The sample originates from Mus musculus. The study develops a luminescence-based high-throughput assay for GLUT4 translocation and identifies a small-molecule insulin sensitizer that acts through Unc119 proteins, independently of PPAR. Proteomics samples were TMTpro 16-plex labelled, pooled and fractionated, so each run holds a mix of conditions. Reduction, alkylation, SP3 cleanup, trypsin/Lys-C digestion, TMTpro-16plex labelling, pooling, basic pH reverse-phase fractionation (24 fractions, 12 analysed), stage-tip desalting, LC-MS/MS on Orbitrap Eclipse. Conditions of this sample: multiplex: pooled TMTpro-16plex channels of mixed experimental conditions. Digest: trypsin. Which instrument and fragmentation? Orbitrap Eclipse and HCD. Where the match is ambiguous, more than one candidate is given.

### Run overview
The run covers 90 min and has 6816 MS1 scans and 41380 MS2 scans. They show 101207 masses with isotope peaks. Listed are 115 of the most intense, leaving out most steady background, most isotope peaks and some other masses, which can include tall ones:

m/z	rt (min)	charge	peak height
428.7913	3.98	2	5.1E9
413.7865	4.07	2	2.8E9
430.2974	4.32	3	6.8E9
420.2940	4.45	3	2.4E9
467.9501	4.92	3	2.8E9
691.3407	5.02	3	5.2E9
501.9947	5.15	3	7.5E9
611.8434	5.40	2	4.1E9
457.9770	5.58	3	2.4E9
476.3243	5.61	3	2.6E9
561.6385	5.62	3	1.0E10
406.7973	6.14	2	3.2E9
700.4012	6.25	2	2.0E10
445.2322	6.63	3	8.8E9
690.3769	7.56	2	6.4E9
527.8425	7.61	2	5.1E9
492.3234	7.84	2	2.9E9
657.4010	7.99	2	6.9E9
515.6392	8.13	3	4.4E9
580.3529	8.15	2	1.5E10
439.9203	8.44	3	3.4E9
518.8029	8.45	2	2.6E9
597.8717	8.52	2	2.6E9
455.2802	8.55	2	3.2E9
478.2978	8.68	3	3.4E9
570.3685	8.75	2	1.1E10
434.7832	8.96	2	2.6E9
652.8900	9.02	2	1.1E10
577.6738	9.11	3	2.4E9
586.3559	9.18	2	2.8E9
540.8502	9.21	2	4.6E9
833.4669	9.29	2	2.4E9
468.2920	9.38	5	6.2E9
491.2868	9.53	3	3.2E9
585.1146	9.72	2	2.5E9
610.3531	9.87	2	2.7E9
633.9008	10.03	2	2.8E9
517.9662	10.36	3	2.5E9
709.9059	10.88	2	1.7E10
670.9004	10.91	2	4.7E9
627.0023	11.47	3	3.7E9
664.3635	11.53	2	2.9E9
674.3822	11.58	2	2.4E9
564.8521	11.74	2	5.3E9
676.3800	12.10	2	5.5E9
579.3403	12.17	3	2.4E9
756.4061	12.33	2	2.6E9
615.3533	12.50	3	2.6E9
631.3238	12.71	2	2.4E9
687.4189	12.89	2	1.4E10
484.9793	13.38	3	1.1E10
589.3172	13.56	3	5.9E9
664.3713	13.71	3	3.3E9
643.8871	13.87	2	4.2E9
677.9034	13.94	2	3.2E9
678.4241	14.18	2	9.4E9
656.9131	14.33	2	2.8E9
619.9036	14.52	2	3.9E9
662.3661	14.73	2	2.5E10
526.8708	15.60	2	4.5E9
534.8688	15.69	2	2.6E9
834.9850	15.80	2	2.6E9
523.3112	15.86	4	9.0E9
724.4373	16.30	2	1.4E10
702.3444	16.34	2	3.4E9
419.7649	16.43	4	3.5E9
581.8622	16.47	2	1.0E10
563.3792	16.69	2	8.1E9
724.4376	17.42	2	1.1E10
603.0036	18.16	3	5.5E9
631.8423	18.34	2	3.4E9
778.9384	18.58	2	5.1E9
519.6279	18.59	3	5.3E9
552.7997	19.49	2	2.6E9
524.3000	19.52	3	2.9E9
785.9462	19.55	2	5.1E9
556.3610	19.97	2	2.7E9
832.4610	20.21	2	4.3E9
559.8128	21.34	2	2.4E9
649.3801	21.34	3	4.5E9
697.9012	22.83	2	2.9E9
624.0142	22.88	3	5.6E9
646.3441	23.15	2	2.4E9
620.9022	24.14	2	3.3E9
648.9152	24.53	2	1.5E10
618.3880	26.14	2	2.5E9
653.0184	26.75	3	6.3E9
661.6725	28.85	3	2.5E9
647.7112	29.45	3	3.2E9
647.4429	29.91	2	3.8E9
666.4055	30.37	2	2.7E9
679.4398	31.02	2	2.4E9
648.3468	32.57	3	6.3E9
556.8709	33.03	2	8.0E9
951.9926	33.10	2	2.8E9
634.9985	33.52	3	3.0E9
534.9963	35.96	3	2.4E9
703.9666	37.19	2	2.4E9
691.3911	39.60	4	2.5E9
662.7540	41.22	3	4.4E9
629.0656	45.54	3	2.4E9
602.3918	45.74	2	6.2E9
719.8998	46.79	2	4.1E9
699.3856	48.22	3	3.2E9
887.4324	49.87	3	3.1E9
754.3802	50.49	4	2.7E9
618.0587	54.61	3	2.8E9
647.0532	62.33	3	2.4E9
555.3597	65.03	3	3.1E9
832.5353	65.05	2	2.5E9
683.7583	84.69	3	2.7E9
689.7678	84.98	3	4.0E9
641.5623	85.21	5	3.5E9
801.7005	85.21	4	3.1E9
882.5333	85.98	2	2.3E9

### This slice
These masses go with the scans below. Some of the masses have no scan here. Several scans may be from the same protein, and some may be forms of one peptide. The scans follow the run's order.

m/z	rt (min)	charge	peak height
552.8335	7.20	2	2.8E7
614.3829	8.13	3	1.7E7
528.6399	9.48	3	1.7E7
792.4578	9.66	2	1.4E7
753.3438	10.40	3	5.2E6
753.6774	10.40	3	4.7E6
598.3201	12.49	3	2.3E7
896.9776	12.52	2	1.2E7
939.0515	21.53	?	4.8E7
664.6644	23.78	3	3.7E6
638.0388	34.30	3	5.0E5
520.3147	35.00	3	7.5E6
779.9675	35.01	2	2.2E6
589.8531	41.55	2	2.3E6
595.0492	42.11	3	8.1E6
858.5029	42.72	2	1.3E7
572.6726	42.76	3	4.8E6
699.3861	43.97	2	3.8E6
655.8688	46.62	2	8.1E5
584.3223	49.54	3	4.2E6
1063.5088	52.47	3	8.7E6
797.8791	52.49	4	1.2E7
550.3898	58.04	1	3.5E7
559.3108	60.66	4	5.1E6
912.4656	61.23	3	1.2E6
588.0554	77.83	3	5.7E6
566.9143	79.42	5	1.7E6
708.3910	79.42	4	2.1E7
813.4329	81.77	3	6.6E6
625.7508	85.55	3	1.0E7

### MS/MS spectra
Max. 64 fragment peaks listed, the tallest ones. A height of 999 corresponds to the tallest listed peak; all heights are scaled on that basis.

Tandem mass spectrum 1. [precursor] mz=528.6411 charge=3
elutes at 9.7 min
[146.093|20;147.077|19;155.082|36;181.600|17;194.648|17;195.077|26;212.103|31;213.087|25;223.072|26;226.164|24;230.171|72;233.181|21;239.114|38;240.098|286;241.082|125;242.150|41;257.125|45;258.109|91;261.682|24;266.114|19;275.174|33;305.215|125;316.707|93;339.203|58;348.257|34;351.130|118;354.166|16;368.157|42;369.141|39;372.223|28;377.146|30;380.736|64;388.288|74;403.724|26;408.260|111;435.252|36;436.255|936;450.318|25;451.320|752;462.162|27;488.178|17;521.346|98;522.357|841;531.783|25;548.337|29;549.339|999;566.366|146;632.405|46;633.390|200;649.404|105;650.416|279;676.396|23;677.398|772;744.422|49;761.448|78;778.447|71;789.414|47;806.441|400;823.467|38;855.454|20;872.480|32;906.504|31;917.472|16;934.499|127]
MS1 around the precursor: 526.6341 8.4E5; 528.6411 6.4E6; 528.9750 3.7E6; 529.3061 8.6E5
Ranked matches:
1) [TMTpro]-MLQEQQAK[TMTpro]	0.99
Marked peaks: y1(2+) at 226.164; int. QE-18 at 240.098; int. LQ at 242.150; int. QQ at 257.125; int. QE at 258.109; y2(2+) at 261.682; intact tag at 305.215; a1 at 408.260; b1 at 436.255; y1 at 451.320; a2 at 521.346; y2 at 522.357; b2 at 549.339; y3-18 at 632.405; y3-17 at 633.390; a3 at 649.404; y3 at 650.416; b3 at 677.398; y4-17 at 761.448; a4 at 778.447; b4-17 at 789.414; b4 at 806.441; a5 at 906.504; b5-17 at 917.472; b5 at 934.499

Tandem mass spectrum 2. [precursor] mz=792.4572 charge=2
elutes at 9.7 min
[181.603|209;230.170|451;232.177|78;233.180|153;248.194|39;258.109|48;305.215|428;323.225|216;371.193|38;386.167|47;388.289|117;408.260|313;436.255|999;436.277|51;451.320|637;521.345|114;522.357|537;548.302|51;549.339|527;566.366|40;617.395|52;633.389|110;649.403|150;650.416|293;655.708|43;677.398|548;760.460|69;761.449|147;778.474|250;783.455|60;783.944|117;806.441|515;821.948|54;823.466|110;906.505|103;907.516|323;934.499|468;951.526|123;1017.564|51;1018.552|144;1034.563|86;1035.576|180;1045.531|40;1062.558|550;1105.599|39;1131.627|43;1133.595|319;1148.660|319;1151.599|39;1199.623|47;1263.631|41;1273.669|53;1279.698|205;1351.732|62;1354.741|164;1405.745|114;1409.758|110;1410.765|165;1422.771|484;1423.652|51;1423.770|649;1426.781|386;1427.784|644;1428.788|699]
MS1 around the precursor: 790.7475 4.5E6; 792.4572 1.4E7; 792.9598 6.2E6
The same neutral mass as scan 1, in a different charge state and at about the same time. Recurring here: that scan's b1, b2, b3, b4, b5, y1, y2 and y3.
Ranked matches:
1) [TMTpro]-MLQEQQAK[TMTpro]	0.99
Marked peaks: int. QE at 258.109; intact tag at 305.215; int. LQE at 371.193; int. QEQ at 386.167; a1 at 408.260; b1 at 436.255; y1 at 451.320; a2 at 521.345; y2 at 522.357; b2 at 549.339; y3-17 at 633.389; a3 at 649.403; y3 at 650.416; b3 at 677.398; y4-18 at 760.460; y4-17 at 761.449; y4 at 778.474; precursor-18(2+) at 783.455; precursor-17(2+) at 783.944; b4 at 806.441; a5 at 906.505; y5 at 907.516; b5 at 934.499; y6-18 at 1017.564; y6-17 at 1018.552; a6 at 1034.563; y6 at 1035.576; b6-17 at 1045.531; b6 at 1062.558; a7 at 1105.599; y7-17 at 1131.627; b7 at 1133.595; y7 at 1148.660

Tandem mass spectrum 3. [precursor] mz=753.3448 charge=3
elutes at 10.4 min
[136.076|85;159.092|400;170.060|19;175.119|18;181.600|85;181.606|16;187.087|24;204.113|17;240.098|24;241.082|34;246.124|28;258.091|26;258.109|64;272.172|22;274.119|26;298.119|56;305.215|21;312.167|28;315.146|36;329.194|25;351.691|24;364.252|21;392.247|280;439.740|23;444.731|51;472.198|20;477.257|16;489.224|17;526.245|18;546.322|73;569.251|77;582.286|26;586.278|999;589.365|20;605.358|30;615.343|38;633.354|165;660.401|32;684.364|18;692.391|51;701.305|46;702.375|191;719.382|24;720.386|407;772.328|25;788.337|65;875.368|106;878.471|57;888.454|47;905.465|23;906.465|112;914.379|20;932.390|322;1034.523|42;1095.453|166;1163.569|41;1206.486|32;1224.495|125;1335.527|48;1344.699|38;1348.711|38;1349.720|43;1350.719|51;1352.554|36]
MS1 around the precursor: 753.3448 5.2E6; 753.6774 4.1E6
Ranked matches:
1) [TMTpro]-SPGSSWQEYGSSDPC[Carbamidomethyl]GPR	0.99
Marked peaks: Imm-Y at 136.076; Imm-W at 159.092; y1 at 175.119; int. QE-18 at 240.098; int. SW-28 at 246.124; int. PC[Carbamidomethyl] at 258.091; int. QE at 258.109; y2 at 272.172; int. SW at 274.119; intact tag at 305.215; y3-17 at 312.167; int. WQ at 315.146; y3 at 329.194; a1 at 364.252; b1 at 392.247; y4-17 at 472.198; y4 at 489.224; b3 at 546.322; y5-17 at 569.251; y5 at 586.278; a4 at 605.358; b4-18 at 615.343; b4 at 633.354; a5 at 692.391; y6 at 701.305; b5-18 at 702.375; b5 at 720.386; y7 at 788.337; y8 at 875.368; a6 at 878.471; b6-18 at 888.454; b6 at 906.465; y9-18 at 914.379; y9 at 932.390; b7 at 1034.523; y10 at 1095.453; b8 at 1163.569; y11-18 at 1206.486; y11 at 1224.495; y12-17 at 1335.527; y12 at 1352.554

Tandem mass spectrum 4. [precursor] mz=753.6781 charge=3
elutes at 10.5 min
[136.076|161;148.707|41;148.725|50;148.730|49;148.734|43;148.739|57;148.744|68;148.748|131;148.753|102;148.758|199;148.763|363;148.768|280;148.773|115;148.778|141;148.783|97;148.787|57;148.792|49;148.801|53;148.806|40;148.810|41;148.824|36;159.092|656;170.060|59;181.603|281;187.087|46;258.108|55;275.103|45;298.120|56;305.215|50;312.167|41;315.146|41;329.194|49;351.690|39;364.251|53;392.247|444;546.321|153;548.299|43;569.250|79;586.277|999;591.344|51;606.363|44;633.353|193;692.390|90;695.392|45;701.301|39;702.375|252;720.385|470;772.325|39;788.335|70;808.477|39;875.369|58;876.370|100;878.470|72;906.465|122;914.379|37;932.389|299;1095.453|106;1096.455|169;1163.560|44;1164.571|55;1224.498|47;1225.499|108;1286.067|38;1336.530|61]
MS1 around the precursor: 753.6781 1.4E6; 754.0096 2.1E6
Ranked matches:
1) [TMTpro]-SPGSSWQEYGSSDPC[Carbamidomethyl]GPR isolated at M+1	0.99
Marked peaks: Imm-Y at 136.076; Imm-W at 159.092; int. QE at 258.108; intact tag at 305.215; y3-17 at 312.167; int. WQ at 315.146; y3 at 329.194; a1 at 364.251; b1 at 392.247; b3 at 546.321; y5-17 at 569.250; y5 at 586.277; b4 at 633.353; a5 at 692.390; y6 at 701.301; b5-18 at 702.375; b5 at 720.385; y7 at 788.335; y8 at 875.369; y8 13C at 876.370; a6 at 878.470; b6 at 906.465; y9-18 at 914.379; y9 at 932.389; y10 at 1095.453; y10 13C at 1096.455; b8 at 1163.560; b8 13C at 1164.571; y11 at 1224.498; y11 13C at 1225.499

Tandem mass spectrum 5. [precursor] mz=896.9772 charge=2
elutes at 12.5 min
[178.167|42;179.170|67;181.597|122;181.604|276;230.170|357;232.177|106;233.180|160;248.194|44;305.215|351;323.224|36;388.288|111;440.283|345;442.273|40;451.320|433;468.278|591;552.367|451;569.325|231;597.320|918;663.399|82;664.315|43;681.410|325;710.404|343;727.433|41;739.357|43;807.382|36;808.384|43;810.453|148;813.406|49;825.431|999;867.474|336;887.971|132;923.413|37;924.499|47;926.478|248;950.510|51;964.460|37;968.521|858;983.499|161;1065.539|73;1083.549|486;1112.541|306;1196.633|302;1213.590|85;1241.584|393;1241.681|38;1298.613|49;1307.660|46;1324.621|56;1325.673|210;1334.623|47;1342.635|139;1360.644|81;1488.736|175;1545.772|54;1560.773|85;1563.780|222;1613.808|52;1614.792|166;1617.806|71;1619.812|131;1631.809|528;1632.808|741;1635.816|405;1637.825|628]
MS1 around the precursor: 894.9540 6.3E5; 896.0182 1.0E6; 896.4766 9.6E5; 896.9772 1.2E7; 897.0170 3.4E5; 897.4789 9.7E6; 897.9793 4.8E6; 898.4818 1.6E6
Ranked matches:
1) [TMTpro]-YEIDTGEETK[TMTpro]	0.99
Marked peaks: intact tag at 305.215; a1 at 440.283; y1 at 451.320; b1 at 468.278; y2 at 552.367; a2 at 569.325; b2 at 597.320; y3-18 at 663.399; y3 at 681.410; b3 at 710.404; y4 at 810.453; b4 at 825.431; y5 at 867.474; precursor-18(2+) at 887.971; b5 at 926.478; y6-18 at 950.510; y6 at 968.521; b6 at 983.499; y7-18 at 1065.539; y7 at 1083.549; b7 at 1112.541; y8 at 1196.633; a8 at 1213.590; b8 at 1241.584; y9-18 at 1307.660; b9-18 at 1324.621; y9 at 1325.673; b9 at 1342.635

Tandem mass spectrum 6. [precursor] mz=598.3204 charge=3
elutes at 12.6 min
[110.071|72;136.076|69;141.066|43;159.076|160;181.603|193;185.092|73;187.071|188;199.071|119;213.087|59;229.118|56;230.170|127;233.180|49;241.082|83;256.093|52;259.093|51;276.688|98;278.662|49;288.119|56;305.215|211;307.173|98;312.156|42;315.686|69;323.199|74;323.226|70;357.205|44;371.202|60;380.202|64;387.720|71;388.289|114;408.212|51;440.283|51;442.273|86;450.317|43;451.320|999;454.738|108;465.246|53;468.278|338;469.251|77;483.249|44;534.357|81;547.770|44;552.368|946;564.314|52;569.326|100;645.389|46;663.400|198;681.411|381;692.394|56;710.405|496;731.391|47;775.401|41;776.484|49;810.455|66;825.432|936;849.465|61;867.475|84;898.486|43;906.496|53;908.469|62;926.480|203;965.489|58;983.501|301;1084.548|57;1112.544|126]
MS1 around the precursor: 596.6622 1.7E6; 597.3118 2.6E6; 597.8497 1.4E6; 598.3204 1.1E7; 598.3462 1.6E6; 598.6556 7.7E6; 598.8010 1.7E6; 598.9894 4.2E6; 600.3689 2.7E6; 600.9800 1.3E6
The same neutral mass as scan 5, in a different charge state and at about the same time. The peaks in common include scan 5's b5, b6, b7, y1, y2, y3, y4 and y5.
Ranked matches:
1) [TMTpro]-YEIDTGEETK[TMTpro]	0.99
Marked peaks: Imm-Y at 136.076; int. TG-18 at 141.066; int. TG at 159.076; int. GE at 187.071; int. ID at 229.118; int. EE-18 at 241.082; int. EE at 259.093; y2(2+) at 276.688; int. TGE at 288.119; intact tag at 305.215; a1 at 440.283; y1 at 451.320; b1 at 468.278; y2-18 at 534.357; y2 at 552.368; a2 at 569.326; y3-18 at 663.400; y3 at 681.411; b3-18 at 692.394; b3 at 710.405; y4 at 810.455; b4 at 825.432; y5-18 at 849.465; y5 at 867.475; a5 at 898.486; b5-18 at 908.469; b5 at 926.480; b6-18 at 965.489; b6 at 983.501; a7 at 1084.548; b7 at 1112.544

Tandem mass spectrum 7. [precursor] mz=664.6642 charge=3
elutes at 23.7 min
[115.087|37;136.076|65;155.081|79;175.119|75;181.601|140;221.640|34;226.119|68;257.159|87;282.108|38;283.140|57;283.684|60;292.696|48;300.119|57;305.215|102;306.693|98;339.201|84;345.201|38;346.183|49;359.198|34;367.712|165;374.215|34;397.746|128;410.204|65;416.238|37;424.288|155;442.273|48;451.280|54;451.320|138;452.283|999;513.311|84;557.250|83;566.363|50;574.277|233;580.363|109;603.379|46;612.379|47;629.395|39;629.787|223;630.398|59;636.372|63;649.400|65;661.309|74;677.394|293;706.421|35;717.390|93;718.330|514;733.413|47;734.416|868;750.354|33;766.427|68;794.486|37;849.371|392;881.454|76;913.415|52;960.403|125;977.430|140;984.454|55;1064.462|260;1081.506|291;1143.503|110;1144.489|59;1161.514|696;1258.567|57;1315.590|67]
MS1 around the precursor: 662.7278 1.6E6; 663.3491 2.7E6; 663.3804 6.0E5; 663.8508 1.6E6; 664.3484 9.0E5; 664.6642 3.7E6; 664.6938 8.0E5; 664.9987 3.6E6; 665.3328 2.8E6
Ranked matches:
1) [TMTpro]-FPQGPPSQMGSPMGNR	0.99
Marked peaks: int. GP at 155.081; y1 at 175.119; int. PQ at 226.119; int. PQG at 283.140; intact tag at 305.215; y3 at 346.183; int. PPSQ at 410.204; a1 at 424.288; b1 at 452.283; y5-17 at 557.250; y5 at 574.277; y12(2+) at 629.787; a3 at 649.400; y6 at 661.309; b3 at 677.394; a4 at 706.421; b4-17 at 717.390; y7 at 718.330; b4 at 734.416; y8 at 849.371; y9-17 at 960.403; y9 at 977.430; y10 at 1064.462; y11-18 at 1143.503; y11-17 at 1144.489; y11 at 1161.514; y12 at 1258.567; y13 at 1315.590

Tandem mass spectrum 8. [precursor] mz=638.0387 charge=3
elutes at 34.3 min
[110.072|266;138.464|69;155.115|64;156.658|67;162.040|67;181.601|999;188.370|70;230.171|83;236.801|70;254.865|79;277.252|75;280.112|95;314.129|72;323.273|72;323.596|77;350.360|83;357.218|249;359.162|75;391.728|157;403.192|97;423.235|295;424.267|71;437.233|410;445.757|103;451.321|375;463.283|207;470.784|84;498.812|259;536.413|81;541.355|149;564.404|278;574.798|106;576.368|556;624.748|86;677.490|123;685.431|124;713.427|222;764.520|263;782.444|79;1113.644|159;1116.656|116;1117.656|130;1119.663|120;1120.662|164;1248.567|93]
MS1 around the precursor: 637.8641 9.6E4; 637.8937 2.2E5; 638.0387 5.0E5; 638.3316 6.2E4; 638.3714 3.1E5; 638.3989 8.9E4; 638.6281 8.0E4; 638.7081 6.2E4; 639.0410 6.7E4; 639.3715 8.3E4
Ranked matches:
1) [TMTpro]-GTLHC[Carbamidomethyl]FQSIIK[TMTpro]	0.99
Marked peaks: Imm-H at 110.072; b4(2+) at 357.218; b5(2+) at 437.233; y1 at 451.321; b2 at 463.283; y2 at 564.404; b7(2+) at 574.798; b3 at 576.368; y3 at 677.490; a4 at 685.431; b4 at 713.427; y4 at 764.520

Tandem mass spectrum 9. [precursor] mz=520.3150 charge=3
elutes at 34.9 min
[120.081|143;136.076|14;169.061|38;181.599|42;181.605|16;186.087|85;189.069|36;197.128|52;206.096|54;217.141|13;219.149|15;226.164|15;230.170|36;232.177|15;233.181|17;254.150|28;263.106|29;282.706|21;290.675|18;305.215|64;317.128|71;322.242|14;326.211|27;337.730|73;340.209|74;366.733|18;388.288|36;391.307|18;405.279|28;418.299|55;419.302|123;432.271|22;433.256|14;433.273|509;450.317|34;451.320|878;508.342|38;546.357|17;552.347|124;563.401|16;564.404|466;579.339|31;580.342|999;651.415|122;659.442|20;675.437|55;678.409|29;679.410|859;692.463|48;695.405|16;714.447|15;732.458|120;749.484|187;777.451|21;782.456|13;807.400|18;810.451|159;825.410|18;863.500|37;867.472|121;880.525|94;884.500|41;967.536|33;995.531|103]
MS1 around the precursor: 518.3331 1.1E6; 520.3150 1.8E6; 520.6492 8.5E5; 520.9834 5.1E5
Ranked matches:
1) [TMTpro]-QFVMGQLK[TMTpro]	0.99
Marked peaks: Imm-F at 120.081; int. GQ at 186.087; int. MG at 189.069; y1(2+) at 226.164; y2(2+) at 282.706; intact tag at 305.215; int. MGQ at 317.128; y4-17(2+) at 366.733; a1 at 405.279; b1 at 433.273; y1 at 451.320; a2 at 552.347; y2 at 564.404; b2 at 580.342; a3 at 651.415; y3-17 at 675.437; b3 at 679.410; y3 at 692.463; y4-17 at 732.458; y4 at 749.484; a4 at 782.456; b4 at 810.451; y5-17 at 863.500; b5 at 867.472; y5 at 880.525; a6 at 967.536; b6 at 995.531

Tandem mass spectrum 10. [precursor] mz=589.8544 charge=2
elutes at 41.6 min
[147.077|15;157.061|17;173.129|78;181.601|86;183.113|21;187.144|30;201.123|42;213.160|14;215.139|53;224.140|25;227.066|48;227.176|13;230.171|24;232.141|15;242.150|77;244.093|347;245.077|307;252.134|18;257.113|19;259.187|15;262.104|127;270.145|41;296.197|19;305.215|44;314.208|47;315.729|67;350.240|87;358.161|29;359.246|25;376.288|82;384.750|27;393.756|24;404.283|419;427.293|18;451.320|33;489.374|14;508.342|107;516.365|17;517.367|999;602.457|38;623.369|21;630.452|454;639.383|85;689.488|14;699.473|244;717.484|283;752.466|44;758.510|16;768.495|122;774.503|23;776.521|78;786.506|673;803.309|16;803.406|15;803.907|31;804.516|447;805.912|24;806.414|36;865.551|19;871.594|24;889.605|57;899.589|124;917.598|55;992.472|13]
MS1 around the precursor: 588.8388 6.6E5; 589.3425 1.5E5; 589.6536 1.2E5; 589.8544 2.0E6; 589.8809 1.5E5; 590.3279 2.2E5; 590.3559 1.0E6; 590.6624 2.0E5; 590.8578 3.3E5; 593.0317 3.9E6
Ranked matches:
1) [TMTpro]-VLISSLQD	0.99
Marked peaks: int. IS-28 at 173.129; int. IS-18 at 183.113; int. IS at 201.123; int. LI at 227.176; int. LQ at 242.150; y2-18 at 244.093; y2-17 at 245.077; y2 at 262.104; int. LIS-18 at 296.197; intact tag at 305.215; int. LIS at 314.208; y3-17 at 358.161; a1 at 376.288; b1 at 404.283; a2 at 489.374; b2 at 517.367; a3 at 602.457; b3 at 630.452; a4 at 689.488; b4-18 at 699.473; b4 at 717.484; a5 at 776.521; b5-18 at 786.506; b5 at 804.516; a6 at 889.605; b6-18 at 899.589; b6 at 917.598

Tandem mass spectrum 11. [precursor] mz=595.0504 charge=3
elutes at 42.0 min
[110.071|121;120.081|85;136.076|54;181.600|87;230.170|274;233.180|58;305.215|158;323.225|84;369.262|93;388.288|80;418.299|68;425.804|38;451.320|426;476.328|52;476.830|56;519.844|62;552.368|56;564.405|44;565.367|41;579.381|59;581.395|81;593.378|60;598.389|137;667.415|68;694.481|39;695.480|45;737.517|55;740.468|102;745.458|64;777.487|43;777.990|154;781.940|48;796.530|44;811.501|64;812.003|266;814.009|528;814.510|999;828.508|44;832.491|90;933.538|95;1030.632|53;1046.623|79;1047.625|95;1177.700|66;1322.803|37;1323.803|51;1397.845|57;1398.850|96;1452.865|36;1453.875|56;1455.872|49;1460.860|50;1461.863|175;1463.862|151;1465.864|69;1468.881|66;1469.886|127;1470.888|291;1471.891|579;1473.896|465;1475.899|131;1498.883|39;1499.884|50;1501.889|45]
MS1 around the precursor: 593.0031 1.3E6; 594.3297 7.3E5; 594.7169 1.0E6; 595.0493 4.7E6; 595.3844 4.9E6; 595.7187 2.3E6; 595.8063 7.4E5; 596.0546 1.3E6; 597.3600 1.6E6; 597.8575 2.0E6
Ranked matches:
1) [TMTpro]-K[TMTpro]LTSFFK[TMTpro]	0.99
Marked peaks: Imm-F at 120.081; intact tag at 305.215; b1(2+) at 369.262; b2(2+) at 425.804; y1 at 451.320; b3(2+) at 476.328; b3(2+) 13C at 476.830; b4(2+) at 519.844; b5(2+) at 593.378; y2 at 598.389; b1 at 737.517; y3 at 745.458; y4 at 832.491; y5 at 933.538; y6 at 1046.623; y6 13C at 1047.625

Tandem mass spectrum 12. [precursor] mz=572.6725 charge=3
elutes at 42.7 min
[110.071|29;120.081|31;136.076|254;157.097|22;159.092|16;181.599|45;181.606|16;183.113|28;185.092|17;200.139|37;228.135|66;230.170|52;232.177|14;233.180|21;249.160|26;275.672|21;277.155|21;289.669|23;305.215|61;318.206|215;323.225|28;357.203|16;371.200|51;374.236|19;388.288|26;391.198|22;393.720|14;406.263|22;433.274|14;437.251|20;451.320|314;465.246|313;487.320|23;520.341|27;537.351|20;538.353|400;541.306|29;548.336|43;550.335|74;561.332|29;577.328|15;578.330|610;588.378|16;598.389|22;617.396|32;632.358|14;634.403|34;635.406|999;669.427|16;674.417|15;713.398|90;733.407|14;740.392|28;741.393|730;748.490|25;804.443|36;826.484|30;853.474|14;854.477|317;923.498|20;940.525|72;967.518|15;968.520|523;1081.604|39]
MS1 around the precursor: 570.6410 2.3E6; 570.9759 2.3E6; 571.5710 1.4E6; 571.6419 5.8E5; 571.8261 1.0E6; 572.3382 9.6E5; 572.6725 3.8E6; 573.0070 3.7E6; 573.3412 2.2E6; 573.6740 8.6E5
Ranked matches:
1) [TMTpro]-C[Carbamidomethyl]IYLNIPSK[TMTpro]	0.99
Marked peaks: Imm-Y at 136.076; int. PS-28 at 157.097; int. PS at 185.092; int. LN-28 at 200.139; int. LN at 228.135; int. IY-28 at 249.160; int. IY at 277.155; intact tag at 305.215; y3(2+) at 318.206; int. YLN at 391.198; a1 at 437.251; y1 at 451.320; b1 at 465.246; y2-18 at 520.341; y2 at 538.353; a2 at 550.335; y7-17(2+) at 561.332; b2 at 578.330; y3-18 at 617.396; y3 at 635.406; a3 at 713.398; b3 at 741.393; y4 at 748.490; a4 at 826.484; b4 at 854.477; a5 at 940.525; b5 at 968.520; b6 at 1081.604

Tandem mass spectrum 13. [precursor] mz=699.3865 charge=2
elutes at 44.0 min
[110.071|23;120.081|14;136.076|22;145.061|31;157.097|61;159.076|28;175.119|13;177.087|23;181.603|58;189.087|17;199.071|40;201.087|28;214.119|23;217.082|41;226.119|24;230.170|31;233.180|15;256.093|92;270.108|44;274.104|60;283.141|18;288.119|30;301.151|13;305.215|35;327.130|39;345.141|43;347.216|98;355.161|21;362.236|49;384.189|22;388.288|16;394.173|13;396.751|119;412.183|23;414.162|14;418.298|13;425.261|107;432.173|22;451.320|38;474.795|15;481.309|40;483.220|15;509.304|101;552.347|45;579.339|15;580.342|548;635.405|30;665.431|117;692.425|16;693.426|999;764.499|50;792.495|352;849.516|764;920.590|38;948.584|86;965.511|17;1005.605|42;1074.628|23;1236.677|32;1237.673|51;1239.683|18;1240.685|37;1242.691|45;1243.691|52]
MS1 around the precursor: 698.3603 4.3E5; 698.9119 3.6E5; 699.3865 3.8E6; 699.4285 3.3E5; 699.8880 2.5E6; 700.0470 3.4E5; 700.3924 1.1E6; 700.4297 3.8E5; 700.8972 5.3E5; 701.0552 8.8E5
Ranked matches:
1) [TMTpro]-GFALVGVGSEAS	0.99
Marked peaks: Imm-F at 120.081; int. GS at 145.061; int. VG at 157.097; y2-18 at 159.076; y2 at 177.087; int. SE-28 at 189.087; int. SE-18 at 199.071; int. EA at 201.087; int. GVG at 214.119; int. SE at 217.082; int. GSE-18 at 256.093; int. GSE at 274.104; y3-18 at 288.119; int. GVGS at 301.151; intact tag at 305.215; int. GSEA at 345.141; b1 at 362.236; y5-18 at 432.173; a2 at 481.309; b2 at 509.304; a3 at 552.347; b3 at 580.342; a4 at 665.431; b4 at 693.426; a5 at 764.499; b5 at 792.495; b6 at 849.516; a7 at 920.590; b7 at 948.584; b8 at 1005.605; b9-18 at 1074.628

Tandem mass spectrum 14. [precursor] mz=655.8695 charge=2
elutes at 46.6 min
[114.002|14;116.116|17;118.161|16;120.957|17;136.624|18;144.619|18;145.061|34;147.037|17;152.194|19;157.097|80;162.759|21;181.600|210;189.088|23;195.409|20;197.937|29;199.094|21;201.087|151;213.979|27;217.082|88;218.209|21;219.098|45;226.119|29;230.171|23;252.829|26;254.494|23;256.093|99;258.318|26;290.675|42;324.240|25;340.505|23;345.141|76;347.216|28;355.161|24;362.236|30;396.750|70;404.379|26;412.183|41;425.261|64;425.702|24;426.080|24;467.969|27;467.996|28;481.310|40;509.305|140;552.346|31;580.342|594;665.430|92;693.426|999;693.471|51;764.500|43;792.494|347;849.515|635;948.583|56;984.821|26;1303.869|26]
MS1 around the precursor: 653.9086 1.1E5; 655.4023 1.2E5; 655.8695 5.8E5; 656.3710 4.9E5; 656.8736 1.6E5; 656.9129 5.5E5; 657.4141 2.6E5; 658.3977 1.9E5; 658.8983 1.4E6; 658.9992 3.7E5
Against scan 13, this peptide measures about 87.03 Da lighter. Shared peaks include that scan's b1, b2, b3, b4, b5, b6 and b7.
Ranked matches:
1) [TMTpro]-GFALVGVGSEA	0.99
Marked peaks: int. GS at 145.061; int. VG at 157.097; int. SE-28 at 189.088; y2-18 at 201.087; int. SE at 217.082; y2 at 219.098; y4-18 at 345.141; b1 at 362.236; a2 at 481.310; b2 at 509.305; a3 at 552.346; b3 at 580.342; a4 at 665.430; b4 at 693.426; a5 at 764.500; b5 at 792.494; b6 at 849.515; b7 at 948.583

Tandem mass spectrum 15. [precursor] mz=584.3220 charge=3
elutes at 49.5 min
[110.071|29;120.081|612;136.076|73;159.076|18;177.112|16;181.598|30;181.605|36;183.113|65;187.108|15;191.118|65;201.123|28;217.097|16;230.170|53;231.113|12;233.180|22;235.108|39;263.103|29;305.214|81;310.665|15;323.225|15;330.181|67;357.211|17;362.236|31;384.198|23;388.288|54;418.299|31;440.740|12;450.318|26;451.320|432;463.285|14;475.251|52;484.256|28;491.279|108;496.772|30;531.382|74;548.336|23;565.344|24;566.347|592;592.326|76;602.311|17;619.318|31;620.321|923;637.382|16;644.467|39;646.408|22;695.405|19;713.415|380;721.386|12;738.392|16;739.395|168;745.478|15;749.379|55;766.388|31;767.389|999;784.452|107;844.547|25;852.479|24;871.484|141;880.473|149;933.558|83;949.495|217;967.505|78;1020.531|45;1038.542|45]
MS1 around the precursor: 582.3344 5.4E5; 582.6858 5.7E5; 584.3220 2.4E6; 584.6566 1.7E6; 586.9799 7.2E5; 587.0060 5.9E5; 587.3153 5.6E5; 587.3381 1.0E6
Ranked matches:
1) [TMTpro]-GEEFLSAFDK[TMTpro]	0.99
Marked peaks: Imm-F at 120.081; int. SA at 159.076; int. LS-18 at 183.113; int. LS at 201.123; int. FD-28 at 235.108; int. FD at 263.103; intact tag at 305.214; y3(2+) at 357.211; b1 at 362.236; y1 at 451.320; a2 at 463.285; b2 at 491.279; y2-18 at 548.336; y2 at 566.347; a3 at 592.326; b3-18 at 602.311; b3 at 620.321; y3-18 at 695.405; y3 at 713.415; a4 at 739.395; b4-18 at 749.379; b4 at 767.389; y4 at 784.452; a5 at 852.479; y5 at 871.484; b5 at 880.473; b6-18 at 949.495; b6 at 967.505; b7-18 at 1020.531; b7 at 1038.542

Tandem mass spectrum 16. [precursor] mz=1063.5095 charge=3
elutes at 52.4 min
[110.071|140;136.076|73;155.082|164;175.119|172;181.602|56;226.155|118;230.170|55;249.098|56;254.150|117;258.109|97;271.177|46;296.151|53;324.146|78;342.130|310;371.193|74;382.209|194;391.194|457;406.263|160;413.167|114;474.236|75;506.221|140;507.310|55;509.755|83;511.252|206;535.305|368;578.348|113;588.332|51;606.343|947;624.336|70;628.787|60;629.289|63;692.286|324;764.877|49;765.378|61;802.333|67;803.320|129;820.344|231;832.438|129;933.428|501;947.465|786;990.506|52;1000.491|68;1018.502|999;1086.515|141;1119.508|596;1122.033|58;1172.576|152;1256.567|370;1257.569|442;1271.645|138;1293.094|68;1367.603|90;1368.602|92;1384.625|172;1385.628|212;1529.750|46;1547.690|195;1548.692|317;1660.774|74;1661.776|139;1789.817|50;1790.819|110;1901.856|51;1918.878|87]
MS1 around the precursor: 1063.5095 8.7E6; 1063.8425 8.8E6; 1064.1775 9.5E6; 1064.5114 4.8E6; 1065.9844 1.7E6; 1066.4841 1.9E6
Ranked matches:
1) [TMTpro]-TEAPEDAPGVQELYQHWLQGEDSER	0.99
Marked peaks: Imm-H at 110.071; Imm-Y at 136.076; int. PG at 155.082; y1 at 175.119; int. PGV at 254.150; int. QE at 258.109; int. HW-28 at 296.151; int. HW at 324.146; int. PED at 342.130; int. QEL at 371.193; int. PGVQ at 382.209; y3 at 391.194; b1 at 406.263; int. APED at 413.167; y4 at 506.221; a2 at 507.310; int. PGVQE at 511.252; b2 at 535.305; a3 at 578.348; b3-18 at 588.332; b3 at 606.343; int. PGVQEL at 624.336; y10(2+) at 628.787; y10(2+) 13C at 629.289; y6 at 692.286; y7-18 at 802.333; y7-17 at 803.320; y7 at 820.344; b5 at 832.438; y8 at 933.428; b6 at 947.465; a7 at 990.506; b7-18 at 1000.491; b7 at 1018.502; y9 at 1119.508; b9 at 1172.576; y10 at 1256.567; y10 13C at 1257.569; b10 at 1271.645; y11-17 at 1367.603; y11-17 13C at 1368.602; y11 at 1384.625; y11 13C at 1385.628; y12 at 1547.690; y12 13C at 1548.692; y13 at 1660.774; y13 13C at 1661.776; y14 at 1789.817

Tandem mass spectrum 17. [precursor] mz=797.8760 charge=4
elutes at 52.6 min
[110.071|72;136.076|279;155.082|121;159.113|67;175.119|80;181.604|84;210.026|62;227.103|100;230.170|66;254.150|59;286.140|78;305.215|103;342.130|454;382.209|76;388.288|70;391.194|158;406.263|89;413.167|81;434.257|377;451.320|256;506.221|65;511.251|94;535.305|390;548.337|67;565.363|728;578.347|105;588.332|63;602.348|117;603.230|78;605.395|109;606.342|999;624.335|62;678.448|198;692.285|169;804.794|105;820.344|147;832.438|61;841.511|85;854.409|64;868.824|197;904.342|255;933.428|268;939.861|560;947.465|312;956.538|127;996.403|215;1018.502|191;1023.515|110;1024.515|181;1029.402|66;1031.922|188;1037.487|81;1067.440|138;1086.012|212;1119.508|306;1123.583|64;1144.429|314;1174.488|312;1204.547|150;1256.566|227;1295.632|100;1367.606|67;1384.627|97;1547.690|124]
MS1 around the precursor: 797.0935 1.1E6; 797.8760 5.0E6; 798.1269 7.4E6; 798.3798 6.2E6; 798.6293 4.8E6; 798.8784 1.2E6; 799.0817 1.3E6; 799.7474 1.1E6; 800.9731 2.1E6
Same neutral mass as scan 16, in a different charge state and at about the same time. Shared peaks include scan 16's y4, y6, y7, y8, y9, y10, y11 and y12.
Ranked matches:
1) [TMTpro]-TEAPEDAPGVQELYQHWLQGEDSER	0.90
Marked peaks: Imm-H at 110.071; Imm-Y at 136.076; int. PG at 155.082; y1 at 175.119; int. PE at 227.103; int. PGV at 254.150; intact tag at 305.215; int. PED at 342.130; int. PGVQ at 382.209; y3 at 391.194; b1 at 406.263; int. APED at 413.167; y4 at 506.221; int. PGVQE at 511.251; b2 at 535.305; a3 at 578.347; b3-18 at 588.332; b3 at 606.342; int. PGVQEL at 624.335; y6 at 692.285; y7 at 820.344; b5 at 832.438; y8 at 933.428; b6 at 947.465; b7 at 1018.502; y17(2+) at 1037.487; y18(2+) at 1086.012; y9 at 1119.508; y10 at 1256.566; y11-17 at 1367.606; y11 at 1384.627; y12 at 1547.690

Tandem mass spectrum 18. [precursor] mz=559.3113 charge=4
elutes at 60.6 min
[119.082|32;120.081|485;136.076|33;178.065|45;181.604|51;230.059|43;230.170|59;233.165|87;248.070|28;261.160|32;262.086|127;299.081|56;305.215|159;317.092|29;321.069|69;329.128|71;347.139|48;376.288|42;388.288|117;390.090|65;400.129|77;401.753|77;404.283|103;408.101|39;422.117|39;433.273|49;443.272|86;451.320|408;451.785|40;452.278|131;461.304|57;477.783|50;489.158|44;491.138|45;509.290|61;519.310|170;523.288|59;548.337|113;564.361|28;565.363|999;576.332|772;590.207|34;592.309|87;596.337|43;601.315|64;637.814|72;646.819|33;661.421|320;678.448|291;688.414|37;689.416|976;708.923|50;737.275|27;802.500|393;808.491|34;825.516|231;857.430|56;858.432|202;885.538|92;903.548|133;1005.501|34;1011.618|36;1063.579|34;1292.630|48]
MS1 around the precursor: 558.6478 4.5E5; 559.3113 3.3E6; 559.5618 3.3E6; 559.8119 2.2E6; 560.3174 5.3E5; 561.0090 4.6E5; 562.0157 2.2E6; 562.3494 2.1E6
Ranked matches:
1) [TMTpro]-VDGLLTC[Carbamidomethyl]C[Carbamidomethyl]SVFINK[TMTpro]	0.99
Marked peaks: Imm-F at 120.081; int. C[Carbamidomethyl]S-18 at 230.059; int. FI-28 at 233.165; int. C[Carbamidomethyl]S at 248.070; int. FI at 261.160; int. TC[Carbamidomethyl] at 262.086; intact tag at 305.215; int. C[Carbamidomethyl]C[Carbamidomethyl] at 321.069; int. C[Carbamidomethyl]SV-18 at 329.128; int. C[Carbamidomethyl]SV at 347.139; a1 at 376.288; int. C[Carbamidomethyl]C[Carbamidomethyl]S-18 at 390.090; b1 at 404.283; int. C[Carbamidomethyl]C[Carbamidomethyl]S at 408.101; int. TC[Carbamidomethyl]C[Carbamidomethyl] at 422.117; y1 at 451.320; b2 at 519.310; a3 at 548.337; y2 at 565.363; b3 at 576.332; y3-17 at 661.421; y3 at 678.448; b4 at 689.416; b5 at 802.500; y4-17 at 808.491; y4 at 825.516; b6-18 at 885.538; b6 at 903.548; y6 at 1011.618; b7 at 1063.579; b9-18 at 1292.630

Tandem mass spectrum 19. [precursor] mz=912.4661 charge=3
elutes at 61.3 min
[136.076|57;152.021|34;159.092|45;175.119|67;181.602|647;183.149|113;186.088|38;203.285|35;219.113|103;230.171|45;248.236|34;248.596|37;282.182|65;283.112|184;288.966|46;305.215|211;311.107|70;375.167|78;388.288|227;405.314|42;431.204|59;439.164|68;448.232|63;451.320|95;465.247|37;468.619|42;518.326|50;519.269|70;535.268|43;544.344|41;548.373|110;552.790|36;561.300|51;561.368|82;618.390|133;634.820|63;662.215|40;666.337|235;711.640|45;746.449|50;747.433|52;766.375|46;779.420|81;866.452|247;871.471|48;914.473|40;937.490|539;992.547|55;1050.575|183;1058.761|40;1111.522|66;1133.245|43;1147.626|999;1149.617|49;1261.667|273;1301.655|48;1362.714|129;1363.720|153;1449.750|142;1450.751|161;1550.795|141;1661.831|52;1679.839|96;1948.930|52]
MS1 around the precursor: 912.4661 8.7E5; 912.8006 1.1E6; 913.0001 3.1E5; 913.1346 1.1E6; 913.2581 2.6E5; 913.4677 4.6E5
Ranked matches:
1) M[Oxidation]YQK[TMTpro]GQETSTNPIASIFAWSR	0.99
Marked peaks: Imm-Y at 136.076; Imm-W at 159.092; y1 at 175.119; int. GQ at 186.088; int. FA at 219.113; int. PIA at 282.182; a2 at 283.112; intact tag at 305.215; b2 at 311.107; b3-64 at 375.167; y3-17 at 431.204; b3 at 439.164; y3 at 448.232; y4 at 519.269; int. QK[TMTpro] at 561.368; int. QK[TMTpro]G at 618.390; b8-18(2+) at 634.820; y5 at 666.337; int. QK[TMTpro]GQ at 746.449; int. K[TMTpro]GQE at 747.433; y6 at 779.420; y7 at 866.452; b4 at 871.471; y8 at 937.490; b6-64 at 992.547; y9 at 1050.575; y10 at 1147.626; y11 at 1261.667; y12 at 1362.714; y12 13C at 1363.720; y13 at 1449.750; y13 13C at 1450.751; y14 at 1550.795; y15-18 at 1661.831; y15 at 1679.839

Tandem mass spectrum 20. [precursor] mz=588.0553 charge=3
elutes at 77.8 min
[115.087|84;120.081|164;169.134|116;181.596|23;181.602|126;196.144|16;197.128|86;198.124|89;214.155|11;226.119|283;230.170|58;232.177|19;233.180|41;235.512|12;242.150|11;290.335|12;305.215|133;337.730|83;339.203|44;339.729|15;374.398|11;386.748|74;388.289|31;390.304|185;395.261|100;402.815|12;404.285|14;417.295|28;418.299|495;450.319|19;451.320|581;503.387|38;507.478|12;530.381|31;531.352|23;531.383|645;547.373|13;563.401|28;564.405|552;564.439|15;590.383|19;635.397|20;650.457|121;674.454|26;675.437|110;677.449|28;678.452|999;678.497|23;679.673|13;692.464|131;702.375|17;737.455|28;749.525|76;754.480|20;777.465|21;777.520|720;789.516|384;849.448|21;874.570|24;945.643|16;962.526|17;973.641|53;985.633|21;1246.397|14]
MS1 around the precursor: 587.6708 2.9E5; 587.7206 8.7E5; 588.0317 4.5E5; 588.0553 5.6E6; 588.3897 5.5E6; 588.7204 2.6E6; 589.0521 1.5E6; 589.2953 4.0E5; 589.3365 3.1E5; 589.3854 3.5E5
Ranked matches:
1) [TMTpro]-IIFVPVPQLK[TMTpro]	0.99
Marked peaks: Imm-F at 120.081; int. VP-28 at 169.134; int. VP at 197.128; int. PQ-28 at 198.124; int. QL-28 at 214.155; int. PQ at 226.119; int. QL at 242.150; intact tag at 305.215; int. PQL at 339.203; y4-17(2+) at 386.748; a1 at 390.304; y4(2+) at 395.261; b1 at 418.299; y1 at 451.320; a2 at 503.387; b2 at 531.383; y2-17 at 547.373; y2 at 564.405; a3 at 650.457; y3-18 at 674.454; y3-17 at 675.437; b3 at 678.452; y3 at 692.464; a4 at 749.525; b4 at 777.520; y4 at 789.516; b5 at 874.570; a6 at 945.643; b6 at 973.641; y6 at 985.633

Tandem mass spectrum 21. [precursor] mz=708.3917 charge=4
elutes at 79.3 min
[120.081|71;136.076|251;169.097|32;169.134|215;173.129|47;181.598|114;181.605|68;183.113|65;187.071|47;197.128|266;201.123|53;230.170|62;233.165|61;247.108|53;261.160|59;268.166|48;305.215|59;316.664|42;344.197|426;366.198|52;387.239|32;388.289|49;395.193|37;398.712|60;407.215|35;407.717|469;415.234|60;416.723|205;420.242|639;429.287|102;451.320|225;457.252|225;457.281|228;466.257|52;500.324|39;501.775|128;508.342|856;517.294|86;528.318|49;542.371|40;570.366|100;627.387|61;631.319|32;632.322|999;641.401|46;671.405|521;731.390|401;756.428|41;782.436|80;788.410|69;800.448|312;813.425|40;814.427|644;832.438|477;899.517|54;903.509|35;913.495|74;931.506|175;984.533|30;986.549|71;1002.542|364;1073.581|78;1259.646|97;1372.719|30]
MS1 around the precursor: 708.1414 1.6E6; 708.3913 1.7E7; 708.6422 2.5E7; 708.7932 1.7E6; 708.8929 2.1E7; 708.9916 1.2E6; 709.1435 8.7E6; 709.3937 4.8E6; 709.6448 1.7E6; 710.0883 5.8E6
Ranked matches:
1) [TMTpro]-DPDVTVAPVFLLGESSVEYGK[TMTpro]	0.99
Marked peaks: Imm-F at 120.081; Imm-Y at 136.076; int. AP at 169.097; int. PV-28 at 169.134; int. VT-28 at 173.129; int. VT-18 at 183.113; int. GE at 187.071; int. PV at 197.128; int. VT at 201.123; int. FL-28 at 233.165; int. FL at 261.160; int. VAP at 268.166; intact tag at 305.215; int. PVF at 344.197; int. APVF at 415.234; b1 at 420.242; y1 at 451.320; int. PVFL at 457.281; y2 at 508.342; b2 at 517.294; int. PVFLL at 570.366; int. PVFLLG at 627.387; b3 at 632.322; y3 at 671.405; b4 at 731.390; y4-18 at 782.436; y4 at 800.448; b5-18 at 814.427; b5 at 832.438; y5 at 899.517; a6 at 903.509; b6-18 at 913.495; b6 at 931.506; b7-18 at 984.533; y6 at 986.549; b7 at 1002.542; y7 at 1073.581; y9 at 1259.646; y10 at 1372.719

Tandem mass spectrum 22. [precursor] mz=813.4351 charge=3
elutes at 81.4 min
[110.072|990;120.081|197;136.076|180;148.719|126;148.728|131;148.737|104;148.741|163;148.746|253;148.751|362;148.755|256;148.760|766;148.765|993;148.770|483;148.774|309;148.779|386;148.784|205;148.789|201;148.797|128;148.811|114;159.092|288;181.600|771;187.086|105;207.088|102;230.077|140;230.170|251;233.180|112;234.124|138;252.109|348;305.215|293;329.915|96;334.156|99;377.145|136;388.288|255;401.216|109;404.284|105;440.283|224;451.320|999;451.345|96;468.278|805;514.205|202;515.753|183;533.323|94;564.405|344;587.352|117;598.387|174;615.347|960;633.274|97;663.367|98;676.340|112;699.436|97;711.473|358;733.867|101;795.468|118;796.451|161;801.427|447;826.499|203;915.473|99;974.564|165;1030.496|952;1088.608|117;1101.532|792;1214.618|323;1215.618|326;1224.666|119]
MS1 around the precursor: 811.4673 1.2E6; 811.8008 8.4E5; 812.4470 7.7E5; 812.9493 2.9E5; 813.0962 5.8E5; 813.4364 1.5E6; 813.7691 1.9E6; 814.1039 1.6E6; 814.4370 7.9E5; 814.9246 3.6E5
Ranked matches:
1) [TMTpro]-YFWNDAIHNFDFLK[TMTpro]	0.99
Marked peaks: Imm-H at 110.072; Imm-F at 120.081; Imm-Y at 136.076; Imm-W at 159.092; int. ND at 230.077; int. HN at 252.109; intact tag at 305.215; int. FW at 334.156; int. NFD at 377.145; a1 at 440.283; y1 at 451.320; b1 at 468.278; int. HNFD at 514.205; y2 at 564.405; a2 at 587.352; b2 at 615.347; b8(2+) at 676.340; y3 at 711.473; b3 at 801.427; y4 at 826.499; b4 at 915.473; b5 at 1030.496; b6 at 1101.532; b7 at 1214.618; b7 13C at 1215.618; y7 at 1224.666

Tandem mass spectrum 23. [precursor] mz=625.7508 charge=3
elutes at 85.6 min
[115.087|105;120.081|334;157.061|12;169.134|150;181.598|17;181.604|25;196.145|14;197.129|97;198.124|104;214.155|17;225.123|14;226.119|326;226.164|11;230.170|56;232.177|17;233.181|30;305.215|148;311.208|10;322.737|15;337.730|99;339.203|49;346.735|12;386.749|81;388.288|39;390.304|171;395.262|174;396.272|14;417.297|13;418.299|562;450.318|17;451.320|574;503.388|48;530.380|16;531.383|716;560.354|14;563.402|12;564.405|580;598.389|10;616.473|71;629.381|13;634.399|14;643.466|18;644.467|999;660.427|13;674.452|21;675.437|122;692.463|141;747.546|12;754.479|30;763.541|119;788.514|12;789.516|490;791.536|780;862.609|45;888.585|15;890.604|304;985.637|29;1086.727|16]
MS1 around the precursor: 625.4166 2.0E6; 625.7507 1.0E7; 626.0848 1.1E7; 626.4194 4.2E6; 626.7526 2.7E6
Relative to scan 20, this peptide measures about 113.09 Da heavier. Recurring here: that scan's b1, b2, y1, y2, y3, y4, y4(2+) and y6. Shifted by that mass: that scan's b3 to 791.536 (b4 here), b4 to 890.604 (b5 here), b6 to 1086.727 (b7 here).
Ranked matches:
1) [TMTpro]-IIIFVPVPQLK[TMTpro]	0.99
Marked peaks: Imm-F at 120.081; int. VP-28 at 169.134; int. VP at 197.129; int. PQ-28 at 198.124; int. PQ at 226.119; y1(2+) at 226.164; intact tag at 305.215; int. PQL at 339.203; y3(2+) at 346.735; y4-17(2+) at 386.749; a1 at 390.304; y4(2+) at 395.262; b1 at 418.299; y1 at 451.320; a2 at 503.388; b2 at 531.383; y2 at 564.405; a3 at 616.473; b3 at 644.467; y3-18 at 674.452; y3-17 at 675.437; y3 at 692.463; a4 at 763.541; y4 at 789.516; b4 at 791.536; a5 at 862.609; y5 at 888.585; b5 at 890.604; y6 at 985.637; b7 at 1086.727

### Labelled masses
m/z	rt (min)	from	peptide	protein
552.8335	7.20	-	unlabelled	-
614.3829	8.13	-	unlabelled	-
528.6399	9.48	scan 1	[TMTpro]-MLQEQQAK[TMTpro]	Cc2d1b
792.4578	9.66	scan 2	[TMTpro]-MLQEQQAK[TMTpro]	Cc2d1b
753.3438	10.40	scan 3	[TMTpro]-SPGSSWQEYGSSDPC[Carbamidomethyl]GPR	Prrc2b
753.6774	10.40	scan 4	[TMTpro]-SPGSSWQEYGSSDPC[Carbamidomethyl]GPR isolated at M+1	Prrc2b
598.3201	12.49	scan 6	[TMTpro]-YEIDTGEETK[TMTpro]	Hspa14
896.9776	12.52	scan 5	[TMTpro]-YEIDTGEETK[TMTpro]	Hspa14
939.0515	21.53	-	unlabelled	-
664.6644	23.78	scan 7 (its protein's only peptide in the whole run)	[TMTpro]-FPQGPPSQMGSPMGNR	Pspc1 (rests on one peptide)
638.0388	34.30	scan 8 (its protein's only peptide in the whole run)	[TMTpro]-GTLHC[Carbamidomethyl]FQSIIK[TMTpro]	Slc25a29 (rests on one peptide)
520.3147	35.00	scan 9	[TMTpro]-QFVMGQLK[TMTpro]	Fads3
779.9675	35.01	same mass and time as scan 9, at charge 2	[TMTpro]-QFVMGQLK[TMTpro]	Fads3
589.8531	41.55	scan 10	[TMTpro]-VLISSLQD	Cpsf6
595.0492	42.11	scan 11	[TMTpro]-K[TMTpro]LTSFFK[TMTpro]	Ciao3
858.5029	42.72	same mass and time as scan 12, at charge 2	[TMTpro]-C[Carbamidomethyl]IYLNIPSK[TMTpro]	Ddah1
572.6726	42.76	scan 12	[TMTpro]-C[Carbamidomethyl]IYLNIPSK[TMTpro]	Ddah1
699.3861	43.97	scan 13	[TMTpro]-GFALVGVGSEAS	Cpsf6
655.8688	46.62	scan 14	[TMTpro]-GFALVGVGSEA	Cpsf6
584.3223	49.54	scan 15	[TMTpro]-GEEFLSAFDK[TMTpro]	Prrc2b
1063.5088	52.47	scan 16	[TMTpro]-TEAPEDAPGVQELYQHWLQGEDSER	Ciao3
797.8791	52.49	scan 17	[TMTpro]-TEAPEDAPGVQELYQHWLQGEDSER	Ciao3
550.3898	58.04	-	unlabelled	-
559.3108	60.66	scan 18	[TMTpro]-VDGLLTC[Carbamidomethyl]C[Carbamidomethyl]SVFINK[TMTpro]	Ddah1
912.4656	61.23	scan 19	M[Oxidation]YQK[TMTpro]GQETSTNPIASIFAWSR	Idh1
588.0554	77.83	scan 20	[TMTpro]-IIFVPVPQLK[TMTpro]	Rps7
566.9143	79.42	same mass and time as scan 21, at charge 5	[TMTpro]-DPDVTVAPVFLLGESSVEYGK[TMTpro]	Fads3
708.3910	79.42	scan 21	[TMTpro]-DPDVTVAPVFLLGESSVEYGK[TMTpro]	Fads3
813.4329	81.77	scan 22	[TMTpro]-YFWNDAIHNFDFLK[TMTpro]	Atp13a3
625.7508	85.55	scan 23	[TMTpro]-IIIFVPVPQLK[TMTpro]	Rps7

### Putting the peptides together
- Scans 3, 4 and 15: 2 peptides of Proline-rich coiled-coil 2B (Prrc2b, F8WHT3). These scans cover residues 818-827 and 1241-1258 of its 2230 residues.
- Scans 9 and 21: 2 peptides of Fatty acid desaturase 3 (Fads3, Q9JJE7). These scans cover residues 205-212 and 236-256 of its 449 residues.
- Scans 10, 13 and 14: 3 peptides of Cleavage and polyadenylation specificity factor subunit 6 (Cpsf6, Q6NVF9). These scans cover residues 125-136 and 468-475 of its 551 residues.
- Scans 11, 16 and 17: 2 peptides of Cytosolic iron-sulfur assembly component 3 (Ciao3, Q7TMW6). These scans cover residues 138-144 and 429-453 of its 476 residues.
- Scans 12 and 18: 2 peptides of N(G),N(G)-dimethylarginine dimethylaminohydrolase 1 (Ddah1, Q9CWS0). These scans cover residues 222-230 and 268-281 of its 285 residues.
- Scans 20 and 23: 2 peptides of Small ribosomal subunit protein eS7 (Rps7, P62082). These scans cover residues 60-70 of its 194 residues.